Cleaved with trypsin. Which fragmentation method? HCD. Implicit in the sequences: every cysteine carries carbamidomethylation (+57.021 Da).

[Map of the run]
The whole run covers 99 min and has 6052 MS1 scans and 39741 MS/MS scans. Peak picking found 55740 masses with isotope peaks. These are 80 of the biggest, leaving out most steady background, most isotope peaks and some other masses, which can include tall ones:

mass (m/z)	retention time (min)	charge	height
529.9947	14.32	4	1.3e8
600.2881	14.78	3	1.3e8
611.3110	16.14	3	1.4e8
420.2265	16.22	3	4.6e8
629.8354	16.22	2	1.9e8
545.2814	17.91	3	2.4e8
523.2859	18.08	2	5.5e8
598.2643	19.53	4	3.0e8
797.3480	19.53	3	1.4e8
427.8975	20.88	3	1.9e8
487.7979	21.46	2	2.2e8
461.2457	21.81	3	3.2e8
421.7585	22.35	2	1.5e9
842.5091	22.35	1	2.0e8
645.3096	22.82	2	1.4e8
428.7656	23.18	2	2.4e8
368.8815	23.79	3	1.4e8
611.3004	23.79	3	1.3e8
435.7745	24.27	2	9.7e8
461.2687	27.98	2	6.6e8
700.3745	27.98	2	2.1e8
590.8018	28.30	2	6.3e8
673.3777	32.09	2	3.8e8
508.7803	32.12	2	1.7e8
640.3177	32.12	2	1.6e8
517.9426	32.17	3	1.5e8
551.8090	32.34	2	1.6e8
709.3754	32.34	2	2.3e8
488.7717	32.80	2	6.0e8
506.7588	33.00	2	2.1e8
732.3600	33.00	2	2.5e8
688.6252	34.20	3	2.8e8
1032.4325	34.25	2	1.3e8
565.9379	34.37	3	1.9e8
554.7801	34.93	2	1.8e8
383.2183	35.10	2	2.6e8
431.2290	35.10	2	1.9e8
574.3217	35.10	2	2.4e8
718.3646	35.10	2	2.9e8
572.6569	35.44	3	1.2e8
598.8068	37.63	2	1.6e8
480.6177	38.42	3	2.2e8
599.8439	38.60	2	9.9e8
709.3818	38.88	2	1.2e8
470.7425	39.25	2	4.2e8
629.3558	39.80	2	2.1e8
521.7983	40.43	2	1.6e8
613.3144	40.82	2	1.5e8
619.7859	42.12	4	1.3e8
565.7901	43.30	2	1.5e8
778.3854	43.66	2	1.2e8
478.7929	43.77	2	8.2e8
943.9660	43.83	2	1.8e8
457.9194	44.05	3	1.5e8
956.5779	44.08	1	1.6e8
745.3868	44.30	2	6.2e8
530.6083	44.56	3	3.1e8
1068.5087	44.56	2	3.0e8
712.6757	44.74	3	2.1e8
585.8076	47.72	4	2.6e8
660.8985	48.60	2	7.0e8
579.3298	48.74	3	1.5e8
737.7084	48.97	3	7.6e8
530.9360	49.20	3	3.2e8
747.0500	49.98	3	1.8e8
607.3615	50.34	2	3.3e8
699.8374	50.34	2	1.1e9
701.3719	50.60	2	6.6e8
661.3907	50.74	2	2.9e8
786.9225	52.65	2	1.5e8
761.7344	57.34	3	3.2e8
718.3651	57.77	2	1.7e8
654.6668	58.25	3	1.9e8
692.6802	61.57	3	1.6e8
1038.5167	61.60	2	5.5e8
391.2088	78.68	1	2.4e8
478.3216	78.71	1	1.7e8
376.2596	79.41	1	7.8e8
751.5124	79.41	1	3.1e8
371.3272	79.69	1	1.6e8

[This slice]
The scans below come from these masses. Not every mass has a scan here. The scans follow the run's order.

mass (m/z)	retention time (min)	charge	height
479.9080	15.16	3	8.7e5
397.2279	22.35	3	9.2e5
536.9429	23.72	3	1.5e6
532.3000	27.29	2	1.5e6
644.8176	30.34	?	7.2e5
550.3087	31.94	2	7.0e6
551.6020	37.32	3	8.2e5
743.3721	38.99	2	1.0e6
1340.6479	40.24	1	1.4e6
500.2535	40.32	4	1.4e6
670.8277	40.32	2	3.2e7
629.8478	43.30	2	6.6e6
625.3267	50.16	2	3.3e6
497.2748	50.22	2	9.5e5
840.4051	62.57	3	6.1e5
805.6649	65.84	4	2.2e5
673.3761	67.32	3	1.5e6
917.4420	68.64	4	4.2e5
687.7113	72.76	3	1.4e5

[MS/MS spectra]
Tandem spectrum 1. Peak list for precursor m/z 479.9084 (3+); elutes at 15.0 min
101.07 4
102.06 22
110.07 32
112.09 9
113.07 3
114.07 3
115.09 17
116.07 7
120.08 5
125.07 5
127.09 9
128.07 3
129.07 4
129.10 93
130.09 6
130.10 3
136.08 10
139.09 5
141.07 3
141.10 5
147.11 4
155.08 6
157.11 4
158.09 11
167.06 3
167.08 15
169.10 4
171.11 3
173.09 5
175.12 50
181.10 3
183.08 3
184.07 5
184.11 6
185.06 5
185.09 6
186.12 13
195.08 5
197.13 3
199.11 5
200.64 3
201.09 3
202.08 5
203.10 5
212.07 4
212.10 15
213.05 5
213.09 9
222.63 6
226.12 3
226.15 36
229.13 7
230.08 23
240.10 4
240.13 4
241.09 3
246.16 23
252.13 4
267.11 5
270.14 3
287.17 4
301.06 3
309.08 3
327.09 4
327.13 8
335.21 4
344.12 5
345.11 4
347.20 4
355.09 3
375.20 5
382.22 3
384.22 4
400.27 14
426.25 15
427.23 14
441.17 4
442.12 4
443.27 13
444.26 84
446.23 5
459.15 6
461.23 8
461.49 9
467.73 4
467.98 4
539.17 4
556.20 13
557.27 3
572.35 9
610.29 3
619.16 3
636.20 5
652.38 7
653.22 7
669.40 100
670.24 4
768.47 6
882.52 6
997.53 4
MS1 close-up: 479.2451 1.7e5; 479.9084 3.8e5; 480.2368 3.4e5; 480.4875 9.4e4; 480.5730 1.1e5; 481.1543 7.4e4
Match: PNDNDNVPKPTAR
Estimated confidence: 99%
Assigned peaks: y6 at 669.40 | y4 at 444.26 | y1 at 175.12 | internal-PK at 226.15 | internal-ND at 230.08 | y2 at 246.16 | b2 at 212.10 | y4-H2O at 426.25 | y4-NH3 at 427.23 | b5 at 556.20 | y1-NH3 at 158.09 | imm(R-NH3) at 112.09 | y5 at 572.35 | b3 at 327.13 | y2-NH3 at 229.13 | b6-NH3 at 653.22 | y6-NH3 at 652.38 | internal-NDND at 459.15 | y7 at 768.47 | internal-TA-H2O at 155.08 | a2 at 184.11 | y4 2+ at 222.63 | internal-TA at 173.09 | internal-PT at 199.11 | b2-NH3 at 195.08 | internal-ND-CO at 202.08 | internal-NDN at 344.12 | y6 2+ at 335.21 | y1-H2O at 157.11 | y3 at 347.20 | internal-DND at 345.11 | b4 at 441.17 | b6 at 670.24 | internal-PTA-H2O at 252.13 | internal-PT-CO at 171.11 | internal-PT-H2O at 181.10 | internal-PTA at 270.14 | internal-VP at 197.13

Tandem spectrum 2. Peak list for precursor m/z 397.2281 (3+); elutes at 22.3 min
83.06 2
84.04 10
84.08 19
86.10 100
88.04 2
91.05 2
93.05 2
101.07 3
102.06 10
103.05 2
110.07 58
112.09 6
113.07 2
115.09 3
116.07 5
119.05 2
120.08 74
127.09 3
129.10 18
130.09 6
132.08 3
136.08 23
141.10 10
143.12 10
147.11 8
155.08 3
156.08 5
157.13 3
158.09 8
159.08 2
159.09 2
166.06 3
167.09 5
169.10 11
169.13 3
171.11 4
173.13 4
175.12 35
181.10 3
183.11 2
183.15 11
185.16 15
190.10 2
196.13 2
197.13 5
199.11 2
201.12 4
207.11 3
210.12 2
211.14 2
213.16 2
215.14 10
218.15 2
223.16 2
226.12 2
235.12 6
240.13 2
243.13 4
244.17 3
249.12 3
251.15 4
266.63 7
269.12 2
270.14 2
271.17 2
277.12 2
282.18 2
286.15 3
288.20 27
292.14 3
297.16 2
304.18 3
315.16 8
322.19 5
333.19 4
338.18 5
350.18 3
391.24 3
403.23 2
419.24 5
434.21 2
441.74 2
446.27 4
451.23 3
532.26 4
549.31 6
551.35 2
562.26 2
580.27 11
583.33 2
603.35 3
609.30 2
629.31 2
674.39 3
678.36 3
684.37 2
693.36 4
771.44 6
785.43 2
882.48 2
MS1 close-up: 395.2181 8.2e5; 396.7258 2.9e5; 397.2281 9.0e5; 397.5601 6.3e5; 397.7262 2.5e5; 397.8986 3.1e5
Match: PAIHPATVDLR
Estimated confidence: 99%
Assigned peaks: imm(L/I) at 86.10 | imm(H) at 110.07 | y1 at 175.12 | y2 at 288.20 | b2 at 169.10 | a2 at 141.10 | y1-NH3 at 158.09 | y7 at 771.44 | imm(R-NH3) at 112.09 | b4 at 419.24 | internal-AIH at 322.19 | y5 at 603.35 | y6 at 674.39 | a4 at 391.24 | y2-NH3 at 271.17 | imm(D) at 88.04 | internal-PAT at 270.14 | y3 at 403.23 | b4 2+ at 210.12 | b3 at 282.18

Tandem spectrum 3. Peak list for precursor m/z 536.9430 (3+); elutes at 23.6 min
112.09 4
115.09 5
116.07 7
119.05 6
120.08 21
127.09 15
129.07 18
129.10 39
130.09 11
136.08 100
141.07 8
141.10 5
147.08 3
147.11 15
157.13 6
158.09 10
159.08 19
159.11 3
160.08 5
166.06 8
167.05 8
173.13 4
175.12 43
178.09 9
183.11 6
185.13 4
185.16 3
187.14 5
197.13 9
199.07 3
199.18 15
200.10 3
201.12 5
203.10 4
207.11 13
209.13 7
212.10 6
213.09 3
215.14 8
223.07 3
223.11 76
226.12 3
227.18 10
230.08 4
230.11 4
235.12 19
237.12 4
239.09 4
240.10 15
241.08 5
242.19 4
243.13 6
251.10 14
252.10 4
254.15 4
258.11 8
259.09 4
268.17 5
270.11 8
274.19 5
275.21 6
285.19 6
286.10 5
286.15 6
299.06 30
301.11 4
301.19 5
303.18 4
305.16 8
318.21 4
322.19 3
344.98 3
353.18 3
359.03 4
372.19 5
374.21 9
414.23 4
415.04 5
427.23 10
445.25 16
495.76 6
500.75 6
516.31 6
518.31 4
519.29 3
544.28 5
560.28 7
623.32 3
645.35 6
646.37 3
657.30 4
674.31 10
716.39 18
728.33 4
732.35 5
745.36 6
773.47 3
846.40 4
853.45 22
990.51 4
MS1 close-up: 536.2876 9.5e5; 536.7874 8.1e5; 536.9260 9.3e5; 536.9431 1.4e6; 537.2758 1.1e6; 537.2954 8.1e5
Match: SYLSAPHHAELVER
Estimated confidence: 99%
Assigned peaks: imm(Y) at 136.08 | a2 at 223.11 | y1 at 175.12 | y7 at 853.45 | y6 at 716.39 | b2 at 251.10 | y7 2+ at 427.23 | y1-NH3 at 158.09 | y8 2+ at 495.76 | y4 at 516.31 | y2-H2O at 286.15 | y5 at 645.35 | y9 2+ at 544.28 | y8 at 990.51 | imm(R-NH3) at 112.09 | y11 2+ at 623.32

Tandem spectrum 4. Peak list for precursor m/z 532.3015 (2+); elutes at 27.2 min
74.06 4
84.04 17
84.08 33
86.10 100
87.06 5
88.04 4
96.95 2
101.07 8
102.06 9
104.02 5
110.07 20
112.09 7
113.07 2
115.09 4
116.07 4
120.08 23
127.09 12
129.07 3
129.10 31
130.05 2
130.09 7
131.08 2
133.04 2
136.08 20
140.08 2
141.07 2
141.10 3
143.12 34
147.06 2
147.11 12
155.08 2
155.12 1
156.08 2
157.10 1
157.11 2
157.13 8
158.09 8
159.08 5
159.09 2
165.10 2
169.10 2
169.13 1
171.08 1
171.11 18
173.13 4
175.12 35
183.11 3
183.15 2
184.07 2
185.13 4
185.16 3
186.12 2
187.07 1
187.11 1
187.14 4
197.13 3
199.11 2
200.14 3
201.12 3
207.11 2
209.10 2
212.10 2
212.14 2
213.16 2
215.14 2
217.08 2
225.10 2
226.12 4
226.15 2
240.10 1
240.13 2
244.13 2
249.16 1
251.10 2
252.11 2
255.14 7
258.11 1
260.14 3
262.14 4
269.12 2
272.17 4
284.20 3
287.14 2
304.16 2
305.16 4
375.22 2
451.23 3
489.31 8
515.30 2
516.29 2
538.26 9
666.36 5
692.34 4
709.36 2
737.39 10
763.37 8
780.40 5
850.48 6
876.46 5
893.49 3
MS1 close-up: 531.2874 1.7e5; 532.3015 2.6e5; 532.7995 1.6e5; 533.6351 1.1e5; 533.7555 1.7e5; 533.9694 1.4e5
Match: AVIAK[+43.0058]SFER
Estimated confidence: 90%
Assigned peaks: imm(L/I) at 86.10 | y1 at 175.12 | a2 at 143.12 | imm(F) at 120.08 | b2 at 171.11 | imm(E-H2O) at 84.04 | imm(E) at 102.06 | y4 at 538.26 | y6-NH3 at 763.37 | internal-IA-CO at 157.13 | y1-NH3 at 158.09 | imm(R-NH3) at 112.09 | y6 at 780.40 | y7-NH3 at 876.46 | y5-NH3 at 692.34 | internal-IA at 185.13 | y3 at 451.23 | y7 at 893.49 | internal-VI-CO at 185.16 | b3 at 284.20 | y1-H2O at 157.11 | y5 at 709.36 | y2 at 304.16 | y2-NH3 at 287.14 | internal-VI at 213.16

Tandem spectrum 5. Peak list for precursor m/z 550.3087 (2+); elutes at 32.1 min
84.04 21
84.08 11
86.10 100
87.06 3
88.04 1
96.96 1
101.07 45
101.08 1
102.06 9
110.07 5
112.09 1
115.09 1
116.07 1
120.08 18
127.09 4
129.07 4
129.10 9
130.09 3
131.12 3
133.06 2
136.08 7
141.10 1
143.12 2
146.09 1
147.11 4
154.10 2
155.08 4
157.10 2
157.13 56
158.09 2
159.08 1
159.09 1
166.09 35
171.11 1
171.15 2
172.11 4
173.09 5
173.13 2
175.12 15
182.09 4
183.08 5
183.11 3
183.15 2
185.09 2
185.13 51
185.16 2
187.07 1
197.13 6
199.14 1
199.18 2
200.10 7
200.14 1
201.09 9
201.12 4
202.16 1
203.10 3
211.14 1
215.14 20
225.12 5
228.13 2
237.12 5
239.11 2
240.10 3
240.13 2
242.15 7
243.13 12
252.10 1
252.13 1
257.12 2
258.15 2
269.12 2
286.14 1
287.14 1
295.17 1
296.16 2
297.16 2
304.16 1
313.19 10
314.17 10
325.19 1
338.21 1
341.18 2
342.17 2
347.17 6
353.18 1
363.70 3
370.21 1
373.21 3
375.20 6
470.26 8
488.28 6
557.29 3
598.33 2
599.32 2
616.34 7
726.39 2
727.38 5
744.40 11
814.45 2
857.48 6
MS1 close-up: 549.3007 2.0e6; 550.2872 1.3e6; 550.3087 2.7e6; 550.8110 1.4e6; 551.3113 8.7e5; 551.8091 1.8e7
Match: ELIQQIAER
Estimated confidence: 99%
Assigned peaks: imm(L/I) at 86.10 | imm(Q) at 101.07 | imm(E-H2O) at 84.04 | a2 at 215.14 | y1 at 175.12 | b2 at 243.13 | y6 at 744.40 | internal-QIA at 313.19 | internal-IAE at 314.17 | a1 at 102.06 | y5 at 616.34 | y3 at 375.20 | y7 at 857.48 | y4 at 488.28 | y6-NH3 at 727.38 | b2-H2O at 225.12 | y6-H2O 2+ at 363.70 | y1-NH3 at 158.09 | y6-H2O at 726.39 | y5-NH3 at 599.32 | internal-IAE-H2O at 296.16 | y5-H2O at 598.33 | y2-NH3 at 287.14 | internal-IQQ at 370.21 | b3-H2O at 338.21 | imm(R-NH3) at 112.09 | y2 at 304.16
Further peaks fit a co-eluting peptide: GGLSIISPPEK (2+, m/z 549.31): y1 at 147.11 | b3 at 228.13 | y3 at 373.21 | y4 at 470.26 | y5 at 557.29

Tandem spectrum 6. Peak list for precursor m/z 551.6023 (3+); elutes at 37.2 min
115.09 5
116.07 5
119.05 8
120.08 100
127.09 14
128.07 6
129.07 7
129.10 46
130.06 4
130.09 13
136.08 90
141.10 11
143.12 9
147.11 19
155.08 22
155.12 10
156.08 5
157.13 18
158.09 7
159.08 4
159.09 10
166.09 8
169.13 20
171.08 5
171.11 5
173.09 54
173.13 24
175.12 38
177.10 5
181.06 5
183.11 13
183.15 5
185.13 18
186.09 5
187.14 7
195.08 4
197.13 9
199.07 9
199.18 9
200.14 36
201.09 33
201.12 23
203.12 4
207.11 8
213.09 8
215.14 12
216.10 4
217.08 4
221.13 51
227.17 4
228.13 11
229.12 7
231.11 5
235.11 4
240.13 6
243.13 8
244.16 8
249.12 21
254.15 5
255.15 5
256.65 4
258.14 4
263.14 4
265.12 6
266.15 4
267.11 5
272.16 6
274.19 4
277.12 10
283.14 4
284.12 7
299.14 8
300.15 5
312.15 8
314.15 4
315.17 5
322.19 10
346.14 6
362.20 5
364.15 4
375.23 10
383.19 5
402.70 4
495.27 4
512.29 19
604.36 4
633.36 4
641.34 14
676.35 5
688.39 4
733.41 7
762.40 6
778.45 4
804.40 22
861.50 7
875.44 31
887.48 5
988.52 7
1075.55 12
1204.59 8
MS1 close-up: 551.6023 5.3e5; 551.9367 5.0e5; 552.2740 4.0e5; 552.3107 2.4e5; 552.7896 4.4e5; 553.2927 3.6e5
Match: AETFESLAYEHTVR
Estimated confidence: 99%
Assigned peaks: imm(F) at 120.08 | imm(Y) at 136.08 | a2 at 173.09 | y1 at 175.12 | b2 at 201.09 | y7 at 875.44 | y6 at 804.40 | y4 at 512.29 | y5 at 641.34 | y9 at 1075.55 | y3 at 375.23 | y10 at 1204.59 | b3-H2O at 284.12 | y1-NH3 at 158.09 | y8 at 988.52 | internal-SLA at 272.16 | internal-FES-H2O at 346.14 | internal-SLA-H2O at 254.15 | y2 at 274.19 | y4 2+ at 256.65 | y6 2+ at 402.70 | internal-FES at 364.15 | y4-NH3 at 495.27

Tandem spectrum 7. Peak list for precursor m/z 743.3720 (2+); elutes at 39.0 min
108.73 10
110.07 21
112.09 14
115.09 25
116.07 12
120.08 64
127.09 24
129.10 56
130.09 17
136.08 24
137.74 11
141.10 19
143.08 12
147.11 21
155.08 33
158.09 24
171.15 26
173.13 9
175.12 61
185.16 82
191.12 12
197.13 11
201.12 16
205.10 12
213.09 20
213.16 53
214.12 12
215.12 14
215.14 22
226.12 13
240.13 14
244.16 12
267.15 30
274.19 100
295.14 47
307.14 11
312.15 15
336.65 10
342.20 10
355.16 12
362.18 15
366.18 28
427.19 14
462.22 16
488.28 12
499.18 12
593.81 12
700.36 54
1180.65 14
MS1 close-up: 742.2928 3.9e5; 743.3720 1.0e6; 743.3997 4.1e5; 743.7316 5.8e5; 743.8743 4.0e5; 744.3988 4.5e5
Match: unidentified

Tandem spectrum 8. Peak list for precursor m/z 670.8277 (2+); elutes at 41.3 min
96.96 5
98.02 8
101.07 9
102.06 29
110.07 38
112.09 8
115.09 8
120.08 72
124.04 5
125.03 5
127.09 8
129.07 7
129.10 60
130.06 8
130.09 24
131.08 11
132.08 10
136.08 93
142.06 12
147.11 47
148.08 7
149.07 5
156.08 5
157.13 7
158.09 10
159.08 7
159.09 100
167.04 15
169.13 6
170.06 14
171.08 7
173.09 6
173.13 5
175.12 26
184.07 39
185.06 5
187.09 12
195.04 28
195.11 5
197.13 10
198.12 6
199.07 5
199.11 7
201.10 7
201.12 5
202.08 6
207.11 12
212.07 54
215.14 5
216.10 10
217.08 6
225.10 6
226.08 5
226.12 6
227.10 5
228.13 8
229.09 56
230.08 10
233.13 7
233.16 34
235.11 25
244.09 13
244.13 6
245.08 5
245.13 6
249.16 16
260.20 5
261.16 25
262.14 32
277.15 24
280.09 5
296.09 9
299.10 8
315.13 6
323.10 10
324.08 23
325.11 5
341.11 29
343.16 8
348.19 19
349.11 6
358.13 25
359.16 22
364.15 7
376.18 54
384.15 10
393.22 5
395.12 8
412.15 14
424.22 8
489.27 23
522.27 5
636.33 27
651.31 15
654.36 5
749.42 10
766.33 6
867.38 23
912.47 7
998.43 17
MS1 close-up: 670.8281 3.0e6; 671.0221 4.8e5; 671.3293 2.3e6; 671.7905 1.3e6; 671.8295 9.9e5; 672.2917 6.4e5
Match: NNEAYLFINDK
Estimated confidence: 99%
Assigned peaks: imm(Y) at 136.08 | imm(F) at 120.08 | y1-H2O at 129.10 | b2 at 229.09 | b2-NH3 at 212.07 | y3 at 376.18 | y1 at 147.11 | y2 at 262.14 | b3-NH3 at 341.11 | imm(E) at 102.06 | y5 at 636.33 | b3 at 358.13 | y1-NH3 at 130.09 | y4 at 489.27 | y3-NH3 at 359.16 | internal-AYL at 348.19 | b4-NH3 at 412.15 | y6 at 749.42 | internal-YLF at 424.22 | internal-IND at 343.16 | y7 at 912.47 | internal-EAY at 364.15 | a2 at 201.10 | y2-H2O at 244.13 | internal-NEA at 315.13
Further peaks fit a co-eluting peptide: SAWMTDEEFAR (2+, m/z 671.79): b2 at 159.08 | y1 at 175.12 | y4 at 522.27 | y5 at 651.31 | y6 at 766.33 | y7 at 867.38 | y8 at 998.43

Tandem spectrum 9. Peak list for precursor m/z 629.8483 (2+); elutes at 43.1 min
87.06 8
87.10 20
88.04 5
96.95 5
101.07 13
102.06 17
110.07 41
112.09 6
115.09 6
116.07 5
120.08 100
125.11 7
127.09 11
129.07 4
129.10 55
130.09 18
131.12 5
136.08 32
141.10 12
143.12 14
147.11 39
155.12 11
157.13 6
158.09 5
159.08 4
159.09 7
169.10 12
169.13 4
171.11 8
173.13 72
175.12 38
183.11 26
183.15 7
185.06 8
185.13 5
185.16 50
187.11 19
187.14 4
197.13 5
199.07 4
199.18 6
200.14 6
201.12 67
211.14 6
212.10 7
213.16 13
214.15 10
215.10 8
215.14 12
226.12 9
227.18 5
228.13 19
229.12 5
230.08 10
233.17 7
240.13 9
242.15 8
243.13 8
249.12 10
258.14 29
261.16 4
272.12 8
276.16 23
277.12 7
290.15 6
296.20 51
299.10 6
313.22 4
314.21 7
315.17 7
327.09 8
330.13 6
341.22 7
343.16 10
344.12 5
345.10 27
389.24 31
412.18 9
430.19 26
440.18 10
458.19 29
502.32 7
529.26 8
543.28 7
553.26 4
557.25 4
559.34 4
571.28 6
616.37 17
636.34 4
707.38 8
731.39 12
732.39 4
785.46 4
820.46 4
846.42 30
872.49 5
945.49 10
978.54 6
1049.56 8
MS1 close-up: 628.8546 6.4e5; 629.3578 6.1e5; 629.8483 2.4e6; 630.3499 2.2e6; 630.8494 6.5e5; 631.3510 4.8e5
Match: LSLVN[+0.9840]DGGIIEK
Estimated confidence: 99%
Assigned peaks: a2 at 173.13 | b2 at 201.12 | y1-H2O at 129.10 | b3-H2O at 296.20 | y1 at 147.11 | y3 at 389.24 | y8 at 846.42 | y2-H2O at 258.14 | internal-N[+0.9840]DGG at 345.10 | b2-H2O at 183.11 | y2 at 276.16 | internal-GGI at 228.13 | y1-NH3 at 130.09 | y6 at 616.37 | imm(E) at 102.06 | y7 at 731.39 | internal-DGG at 230.08 | y9 at 945.49 | internal-DGGI at 343.16 | internal-GGII at 341.22 | b3 at 314.21 | y4 at 502.32 | internal-VN[+0.9840]D at 330.13 | imm(D) at 88.04 | y5 at 559.34

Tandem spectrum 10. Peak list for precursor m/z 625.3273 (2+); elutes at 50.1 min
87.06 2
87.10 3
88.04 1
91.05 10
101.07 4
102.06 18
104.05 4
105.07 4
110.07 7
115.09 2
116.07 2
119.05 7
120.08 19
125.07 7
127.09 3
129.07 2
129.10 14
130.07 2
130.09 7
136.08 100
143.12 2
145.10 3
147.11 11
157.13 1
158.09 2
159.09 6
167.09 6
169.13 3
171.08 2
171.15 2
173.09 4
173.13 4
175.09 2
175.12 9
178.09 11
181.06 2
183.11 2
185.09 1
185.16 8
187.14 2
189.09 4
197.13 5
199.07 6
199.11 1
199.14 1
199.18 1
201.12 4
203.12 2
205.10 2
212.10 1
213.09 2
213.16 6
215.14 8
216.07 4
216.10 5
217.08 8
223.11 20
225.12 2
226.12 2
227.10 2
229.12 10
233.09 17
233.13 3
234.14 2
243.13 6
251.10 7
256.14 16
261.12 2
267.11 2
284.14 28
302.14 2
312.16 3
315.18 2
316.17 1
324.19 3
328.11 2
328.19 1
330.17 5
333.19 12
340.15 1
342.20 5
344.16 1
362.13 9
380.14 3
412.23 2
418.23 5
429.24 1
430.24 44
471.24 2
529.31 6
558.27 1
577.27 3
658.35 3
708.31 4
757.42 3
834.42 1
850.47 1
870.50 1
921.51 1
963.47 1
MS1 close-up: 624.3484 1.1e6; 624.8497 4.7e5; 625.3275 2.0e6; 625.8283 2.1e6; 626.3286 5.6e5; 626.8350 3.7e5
Match: YSELVEVPWK
Estimated confidence: 99%
Assigned peaks: imm(Y) at 136.08 | y3 at 430.24 | internal-PW at 284.14 | a2 at 223.11 | imm(E) at 102.06 | b2-H2O at 233.09 | internal-PW-CO at 256.14 | y1-H2O at 129.10 | y2 at 333.19 | y1 at 147.11 | internal-VE at 229.12 | b3-H2O at 362.13 | internal-LV-CO at 185.16 | internal-SE at 217.08 | internal-EL-CO at 215.14 | b2 at 251.10 | y1-NH3 at 130.09 | internal-EL at 243.13 | internal-SE-H2O at 199.07 | internal-LV at 213.16 | imm(W) at 159.09 | y4 at 529.31 | internal-VP at 197.13 | internal-ELV at 342.20 | internal-SEL at 330.17 | internal-VE-CO at 201.12 | internal-SE-CO at 189.09 | y6 at 757.42 | y5 at 658.35 | internal-ELV-H2O at 324.19 | internal-SEL-H2O at 312.16 | b3 at 380.14 | internal-VP-CO at 169.13 | y3-H2O at 412.23 | y2-H2O at 315.18 | internal-EL-H2O at 225.12 | internal-SELV at 429.24 | y7 at 870.50 | internal-VEV at 328.19 | y2-NH3 at 316.17

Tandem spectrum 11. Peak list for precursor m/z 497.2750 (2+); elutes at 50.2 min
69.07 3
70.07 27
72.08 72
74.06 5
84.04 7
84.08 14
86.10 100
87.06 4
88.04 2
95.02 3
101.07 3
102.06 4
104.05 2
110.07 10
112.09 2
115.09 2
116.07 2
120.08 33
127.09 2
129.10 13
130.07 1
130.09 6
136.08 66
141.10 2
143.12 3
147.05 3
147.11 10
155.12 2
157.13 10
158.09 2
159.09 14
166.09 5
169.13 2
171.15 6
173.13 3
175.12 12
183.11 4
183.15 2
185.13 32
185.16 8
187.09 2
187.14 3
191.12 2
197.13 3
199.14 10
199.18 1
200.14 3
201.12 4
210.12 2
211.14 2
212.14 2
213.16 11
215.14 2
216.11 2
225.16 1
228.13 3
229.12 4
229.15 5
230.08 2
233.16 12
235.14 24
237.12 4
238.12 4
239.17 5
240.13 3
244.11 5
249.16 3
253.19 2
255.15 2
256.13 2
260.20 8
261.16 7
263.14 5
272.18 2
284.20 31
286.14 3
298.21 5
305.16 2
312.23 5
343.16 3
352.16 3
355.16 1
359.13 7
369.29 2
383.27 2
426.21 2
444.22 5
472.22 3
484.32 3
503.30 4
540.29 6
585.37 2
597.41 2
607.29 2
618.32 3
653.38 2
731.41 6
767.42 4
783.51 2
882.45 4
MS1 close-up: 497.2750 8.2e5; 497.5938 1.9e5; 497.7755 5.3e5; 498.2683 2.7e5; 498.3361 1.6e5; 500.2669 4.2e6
Match: VYLDGWLK
Estimated confidence: 90%
Alternatives: VYIDGWLK - 10%
Assigned peaks (first sequence): imm(L/I) at 86.10 | imm(V) at 72.08 | imm(Y) at 136.08 | a2 at 235.14 | imm(W) at 159.09 | imm(K-NH3) at 84.08 | y1-H2O at 129.10 | y1 at 147.11 | y2 at 260.20 | internal-DGW at 359.13 | y1-NH3 at 130.09 | y6 at 731.41 | b2 at 263.14 | internal-GW at 244.11 | internal-LD at 229.12 | internal-LD-CO at 201.12 | y4 at 503.30 | internal-LDG at 286.14 | y5 at 618.32 | internal-LDGW at 472.22 | imm(D) at 88.04 | internal-GW-CO at 216.11

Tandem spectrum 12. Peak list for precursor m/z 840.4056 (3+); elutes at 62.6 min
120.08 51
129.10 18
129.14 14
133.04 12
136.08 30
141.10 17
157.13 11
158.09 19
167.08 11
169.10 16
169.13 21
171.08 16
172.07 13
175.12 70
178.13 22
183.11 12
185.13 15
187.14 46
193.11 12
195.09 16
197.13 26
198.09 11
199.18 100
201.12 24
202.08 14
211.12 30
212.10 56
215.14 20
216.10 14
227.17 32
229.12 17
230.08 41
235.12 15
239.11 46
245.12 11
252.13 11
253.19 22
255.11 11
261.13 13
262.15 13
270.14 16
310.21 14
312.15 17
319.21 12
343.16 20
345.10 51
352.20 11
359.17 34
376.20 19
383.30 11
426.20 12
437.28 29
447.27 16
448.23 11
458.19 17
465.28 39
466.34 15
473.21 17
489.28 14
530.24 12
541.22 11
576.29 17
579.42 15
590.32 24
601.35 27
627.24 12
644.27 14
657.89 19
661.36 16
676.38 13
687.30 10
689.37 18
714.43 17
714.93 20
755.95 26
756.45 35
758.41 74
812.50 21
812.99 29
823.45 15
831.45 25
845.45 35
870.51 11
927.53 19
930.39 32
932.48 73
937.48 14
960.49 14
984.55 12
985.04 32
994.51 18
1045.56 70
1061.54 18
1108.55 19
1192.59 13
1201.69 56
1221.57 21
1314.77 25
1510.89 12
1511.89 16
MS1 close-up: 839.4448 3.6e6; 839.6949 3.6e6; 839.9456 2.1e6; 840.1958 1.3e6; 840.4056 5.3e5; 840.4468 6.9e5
Match: ETHGYVGADLAALCTEAALQCIR
Estimated confidence: 90%
Assigned peaks: y1 at 175.12 | b9 at 930.39 | imm(Y) at 136.08 | y7 at 831.45 | y10 at 1221.57 | y1-NH3 at 158.09 | y9 at 1061.54 | y5 at 689.37 | y4 at 576.29 | y8 at 960.49 | imm(C(cam)) at 133.04 | b6 at 687.30

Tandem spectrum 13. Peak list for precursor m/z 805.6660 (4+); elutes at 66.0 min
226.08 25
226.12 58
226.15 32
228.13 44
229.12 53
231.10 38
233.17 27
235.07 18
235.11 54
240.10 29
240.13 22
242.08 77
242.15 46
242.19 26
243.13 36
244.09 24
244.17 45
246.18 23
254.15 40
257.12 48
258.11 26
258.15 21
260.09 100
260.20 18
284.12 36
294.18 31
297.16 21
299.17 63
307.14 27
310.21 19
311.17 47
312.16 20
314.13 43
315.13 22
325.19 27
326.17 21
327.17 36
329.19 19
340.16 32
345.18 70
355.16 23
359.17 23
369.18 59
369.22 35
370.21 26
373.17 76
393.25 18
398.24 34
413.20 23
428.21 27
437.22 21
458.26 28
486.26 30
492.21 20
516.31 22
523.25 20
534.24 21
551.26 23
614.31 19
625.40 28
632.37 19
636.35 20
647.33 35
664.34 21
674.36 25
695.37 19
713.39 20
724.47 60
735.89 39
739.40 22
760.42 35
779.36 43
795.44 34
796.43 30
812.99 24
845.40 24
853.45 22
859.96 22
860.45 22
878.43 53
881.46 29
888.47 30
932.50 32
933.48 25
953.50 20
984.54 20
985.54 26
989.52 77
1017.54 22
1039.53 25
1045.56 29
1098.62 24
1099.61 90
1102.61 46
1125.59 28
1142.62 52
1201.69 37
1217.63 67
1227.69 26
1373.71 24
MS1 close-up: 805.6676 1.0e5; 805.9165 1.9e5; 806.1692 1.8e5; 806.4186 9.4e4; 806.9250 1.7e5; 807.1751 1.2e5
Match: GSDILGAVTETVSDIGSSM[+15.9949]IKPIDNANTK[+43.0058]VK
Estimated confidence: 35%
Assigned peaks: b3 at 260.09 | b3-H2O at 242.08 | b4 at 373.17 | a4 at 345.18 | y10 at 1142.62 | y8 at 932.50 | b5 at 486.26 | b9-H2O at 796.43 | y9 at 1045.56 | y16 2+ at 881.46 | b12-H2O at 1125.59 | a5 at 458.26 | b21 2+ at 1039.53 | y2 at 246.18 | b4-H2O at 355.16 | b8 at 713.39 | b8-H2O at 695.37 | b7 at 614.31 | y5 at 632.37

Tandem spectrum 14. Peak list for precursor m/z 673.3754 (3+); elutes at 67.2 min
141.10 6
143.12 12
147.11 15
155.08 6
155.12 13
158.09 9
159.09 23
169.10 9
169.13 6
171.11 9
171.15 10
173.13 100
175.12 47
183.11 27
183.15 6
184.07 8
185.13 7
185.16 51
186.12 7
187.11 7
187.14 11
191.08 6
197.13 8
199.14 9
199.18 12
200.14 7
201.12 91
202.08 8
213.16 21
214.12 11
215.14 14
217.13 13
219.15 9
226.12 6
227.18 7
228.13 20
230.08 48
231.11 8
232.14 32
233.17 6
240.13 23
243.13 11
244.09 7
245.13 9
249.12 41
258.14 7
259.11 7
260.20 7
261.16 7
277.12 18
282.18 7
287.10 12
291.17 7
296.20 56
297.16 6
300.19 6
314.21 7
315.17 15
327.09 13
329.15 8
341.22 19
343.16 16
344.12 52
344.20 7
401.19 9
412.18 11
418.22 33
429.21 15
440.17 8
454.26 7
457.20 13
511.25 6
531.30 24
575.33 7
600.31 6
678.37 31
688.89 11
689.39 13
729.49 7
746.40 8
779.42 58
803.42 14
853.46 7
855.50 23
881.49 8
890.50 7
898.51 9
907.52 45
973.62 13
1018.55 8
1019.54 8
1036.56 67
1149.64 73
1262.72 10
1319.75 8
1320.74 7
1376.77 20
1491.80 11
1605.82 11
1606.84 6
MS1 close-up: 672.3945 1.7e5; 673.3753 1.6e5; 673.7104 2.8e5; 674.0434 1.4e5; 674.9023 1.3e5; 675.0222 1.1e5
Match: LSLVNDGGIIEKTFLWGR
Estimated confidence: 99%
Assigned peaks: a2 at 173.13 | b2 at 201.12 | y9 at 1149.64 | y8 at 1036.56 | y6 at 779.42 | b3-H2O at 296.20 | internal-NDGG at 344.12 | internal-LV-CO at 185.16 | internal-ND at 230.08 | y1 at 175.12 | y7 at 907.52 | internal-TF at 249.12 | y3 at 418.22 | y2 at 232.14 | y5 at 678.37 | b2-H2O at 183.11 | y4 at 531.30 | imm(W) at 159.09 | internal-EK-H2O at 240.13 | internal-LV at 213.16 | y12 at 1376.77 | internal-GGI at 228.13 | internal-GGII at 341.22 | internal-DGGI at 343.16 | internal-IE-CO at 215.14 | y14 2+ at 803.42 | y12 2+ iso1 at 689.39 | internal-II-CO at 199.18 | internal-GI-CO at 143.12 | internal-NDG at 287.10 | y12 2+ at 688.89 | y13 at 1491.80 | internal-VN at 214.12 | internal-IE at 243.13 | y10 at 1262.72 | y1-NH3 at 158.09 | internal-GI at 171.11 | y3-NH3 at 401.19 | y13 2+ at 746.40 | internal-ND-CO at 202.08 | internal-VND at 329.15 | y11 at 1319.75 | internal-TF-H2O at 231.11 | y8-H2O iso1 at 1019.54 | y8-H2O at 1018.55 | internal-EK at 258.14 | y7 2+ at 454.26 | internal-FL at 261.16 | internal-II at 227.18 | y9 2+ at 575.33 | internal-VN-CO at 186.12 | internal-SLV-H2O at 282.18 | b3 at 314.21 | internal-FL-CO at 233.17 | internal-SLV at 300.19

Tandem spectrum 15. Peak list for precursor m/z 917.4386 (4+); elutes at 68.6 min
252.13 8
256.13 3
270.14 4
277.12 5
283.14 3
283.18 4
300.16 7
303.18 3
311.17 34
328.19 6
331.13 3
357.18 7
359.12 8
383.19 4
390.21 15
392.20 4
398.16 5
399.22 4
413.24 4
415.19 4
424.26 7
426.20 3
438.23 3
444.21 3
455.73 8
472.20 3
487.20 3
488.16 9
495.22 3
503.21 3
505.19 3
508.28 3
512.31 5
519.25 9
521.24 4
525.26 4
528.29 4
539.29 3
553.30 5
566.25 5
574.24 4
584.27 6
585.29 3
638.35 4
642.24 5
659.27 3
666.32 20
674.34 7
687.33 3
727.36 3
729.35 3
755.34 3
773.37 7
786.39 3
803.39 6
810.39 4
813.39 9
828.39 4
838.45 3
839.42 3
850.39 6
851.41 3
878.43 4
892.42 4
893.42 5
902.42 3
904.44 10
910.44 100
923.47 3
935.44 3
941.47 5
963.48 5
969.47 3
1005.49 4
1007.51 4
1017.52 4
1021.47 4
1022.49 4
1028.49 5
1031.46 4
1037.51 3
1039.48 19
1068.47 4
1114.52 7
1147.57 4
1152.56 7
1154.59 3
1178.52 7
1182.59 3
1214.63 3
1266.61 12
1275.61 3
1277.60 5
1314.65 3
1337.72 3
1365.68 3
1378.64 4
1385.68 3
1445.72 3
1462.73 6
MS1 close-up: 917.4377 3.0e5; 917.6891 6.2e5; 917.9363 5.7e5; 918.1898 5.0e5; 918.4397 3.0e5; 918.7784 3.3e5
Match: no peptide assigned

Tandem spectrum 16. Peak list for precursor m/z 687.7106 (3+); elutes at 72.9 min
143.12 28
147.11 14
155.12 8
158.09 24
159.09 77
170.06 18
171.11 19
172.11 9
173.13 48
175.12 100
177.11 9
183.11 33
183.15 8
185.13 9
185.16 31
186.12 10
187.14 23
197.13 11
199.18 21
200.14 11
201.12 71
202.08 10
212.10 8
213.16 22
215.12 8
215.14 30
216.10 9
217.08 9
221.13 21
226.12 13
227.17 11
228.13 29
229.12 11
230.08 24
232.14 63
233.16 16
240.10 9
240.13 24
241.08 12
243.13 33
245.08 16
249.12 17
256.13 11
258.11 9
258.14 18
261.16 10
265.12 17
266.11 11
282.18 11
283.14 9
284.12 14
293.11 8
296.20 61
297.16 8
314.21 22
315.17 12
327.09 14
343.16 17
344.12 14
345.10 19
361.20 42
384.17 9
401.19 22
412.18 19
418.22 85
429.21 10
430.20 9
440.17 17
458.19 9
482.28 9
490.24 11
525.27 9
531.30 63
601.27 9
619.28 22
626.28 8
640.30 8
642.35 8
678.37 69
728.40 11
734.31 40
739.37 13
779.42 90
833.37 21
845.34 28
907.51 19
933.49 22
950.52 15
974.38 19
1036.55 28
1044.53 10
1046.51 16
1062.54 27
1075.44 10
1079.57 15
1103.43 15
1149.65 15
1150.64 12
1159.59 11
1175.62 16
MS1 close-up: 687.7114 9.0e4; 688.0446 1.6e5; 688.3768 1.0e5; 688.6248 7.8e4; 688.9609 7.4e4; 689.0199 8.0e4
Relative to scan 14, the neutral mass is about 43.01 Da heavier. The peaks in common include that scan's b2, b3, y1, y2, y3, y4, y5 and y6. Moved by the same mass: that scan's y7 to 950.52, y8 to 1079.57.
Match: LSLVNDGGIIEK[+43.0058]TFLWGR
Estimated confidence: 90%
Assigned peaks: y1 at 175.12 | y6 at 779.42 | y3 at 418.22 | imm(W) at 159.09 | b2 at 201.12 | y5 at 678.37 | y4 at 531.30 | y2 at 232.14 | b3-H2O at 296.20 | a2 at 173.13 | b2-H2O at 183.11 | internal-IE at 243.13 | internal-LV-CO at 185.16 | internal-IE-CO at 215.14 | internal-GGI at 228.13 | internal-GI-CO at 143.12 | y8-NH3 at 1062.54 | internal-ND at 230.08 | y1-NH3 at 158.09 | b3 at 314.21 | y7-NH3 at 933.49 | y3-NH3 at 401.19 | internal-LV at 213.16 | internal-TF-CO at 221.13 | internal-II-CO at 199.18 | internal-GI at 171.11 | internal-DGGI at 343.16 | internal-TF at 249.12 | internal-FL-CO at 233.16 | y9-NH3 at 1175.62 | y8 at 1079.57 | y7 at 950.52 | internal-NDGG at 344.12 | b8-NH3 at 739.37 | internal-II at 227.17 | internal-FL at 261.16 | internal-ND-CO at 202.08 | y2-NH3 at 215.12 | b6 at 642.35

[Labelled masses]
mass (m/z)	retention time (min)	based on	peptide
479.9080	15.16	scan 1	PNDNDNVPKPTAR
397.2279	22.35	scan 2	PAIHPATVDLR
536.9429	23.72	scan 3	SYLSAPHHAELVER
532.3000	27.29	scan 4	AVIAK[+43.0058]SFER
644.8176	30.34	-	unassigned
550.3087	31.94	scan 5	ELIQQIAER
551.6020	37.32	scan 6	AETFESLAYEHTVR
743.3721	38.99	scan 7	unassigned
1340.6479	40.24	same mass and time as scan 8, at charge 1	NNEAYLFINDK
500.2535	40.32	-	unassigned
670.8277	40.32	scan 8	NNEAYLFINDK
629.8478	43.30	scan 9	LSLVN[+0.9840]DGGIIEK
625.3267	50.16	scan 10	YSELVEVPWK
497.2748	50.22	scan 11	VYLDGWLK
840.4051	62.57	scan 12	ETHGYVGADLAALCTEAALQCIR
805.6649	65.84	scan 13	GSDILGAVTETVSDIGSSM[+15.9949]IKPIDNANTK[+43.0058]VK (only a guess)
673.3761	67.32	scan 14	LSLVNDGGIIEKTFLWGR
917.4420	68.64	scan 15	unassigned
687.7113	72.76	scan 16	LSLVNDGGIIEK[+43.0058]TFLWGR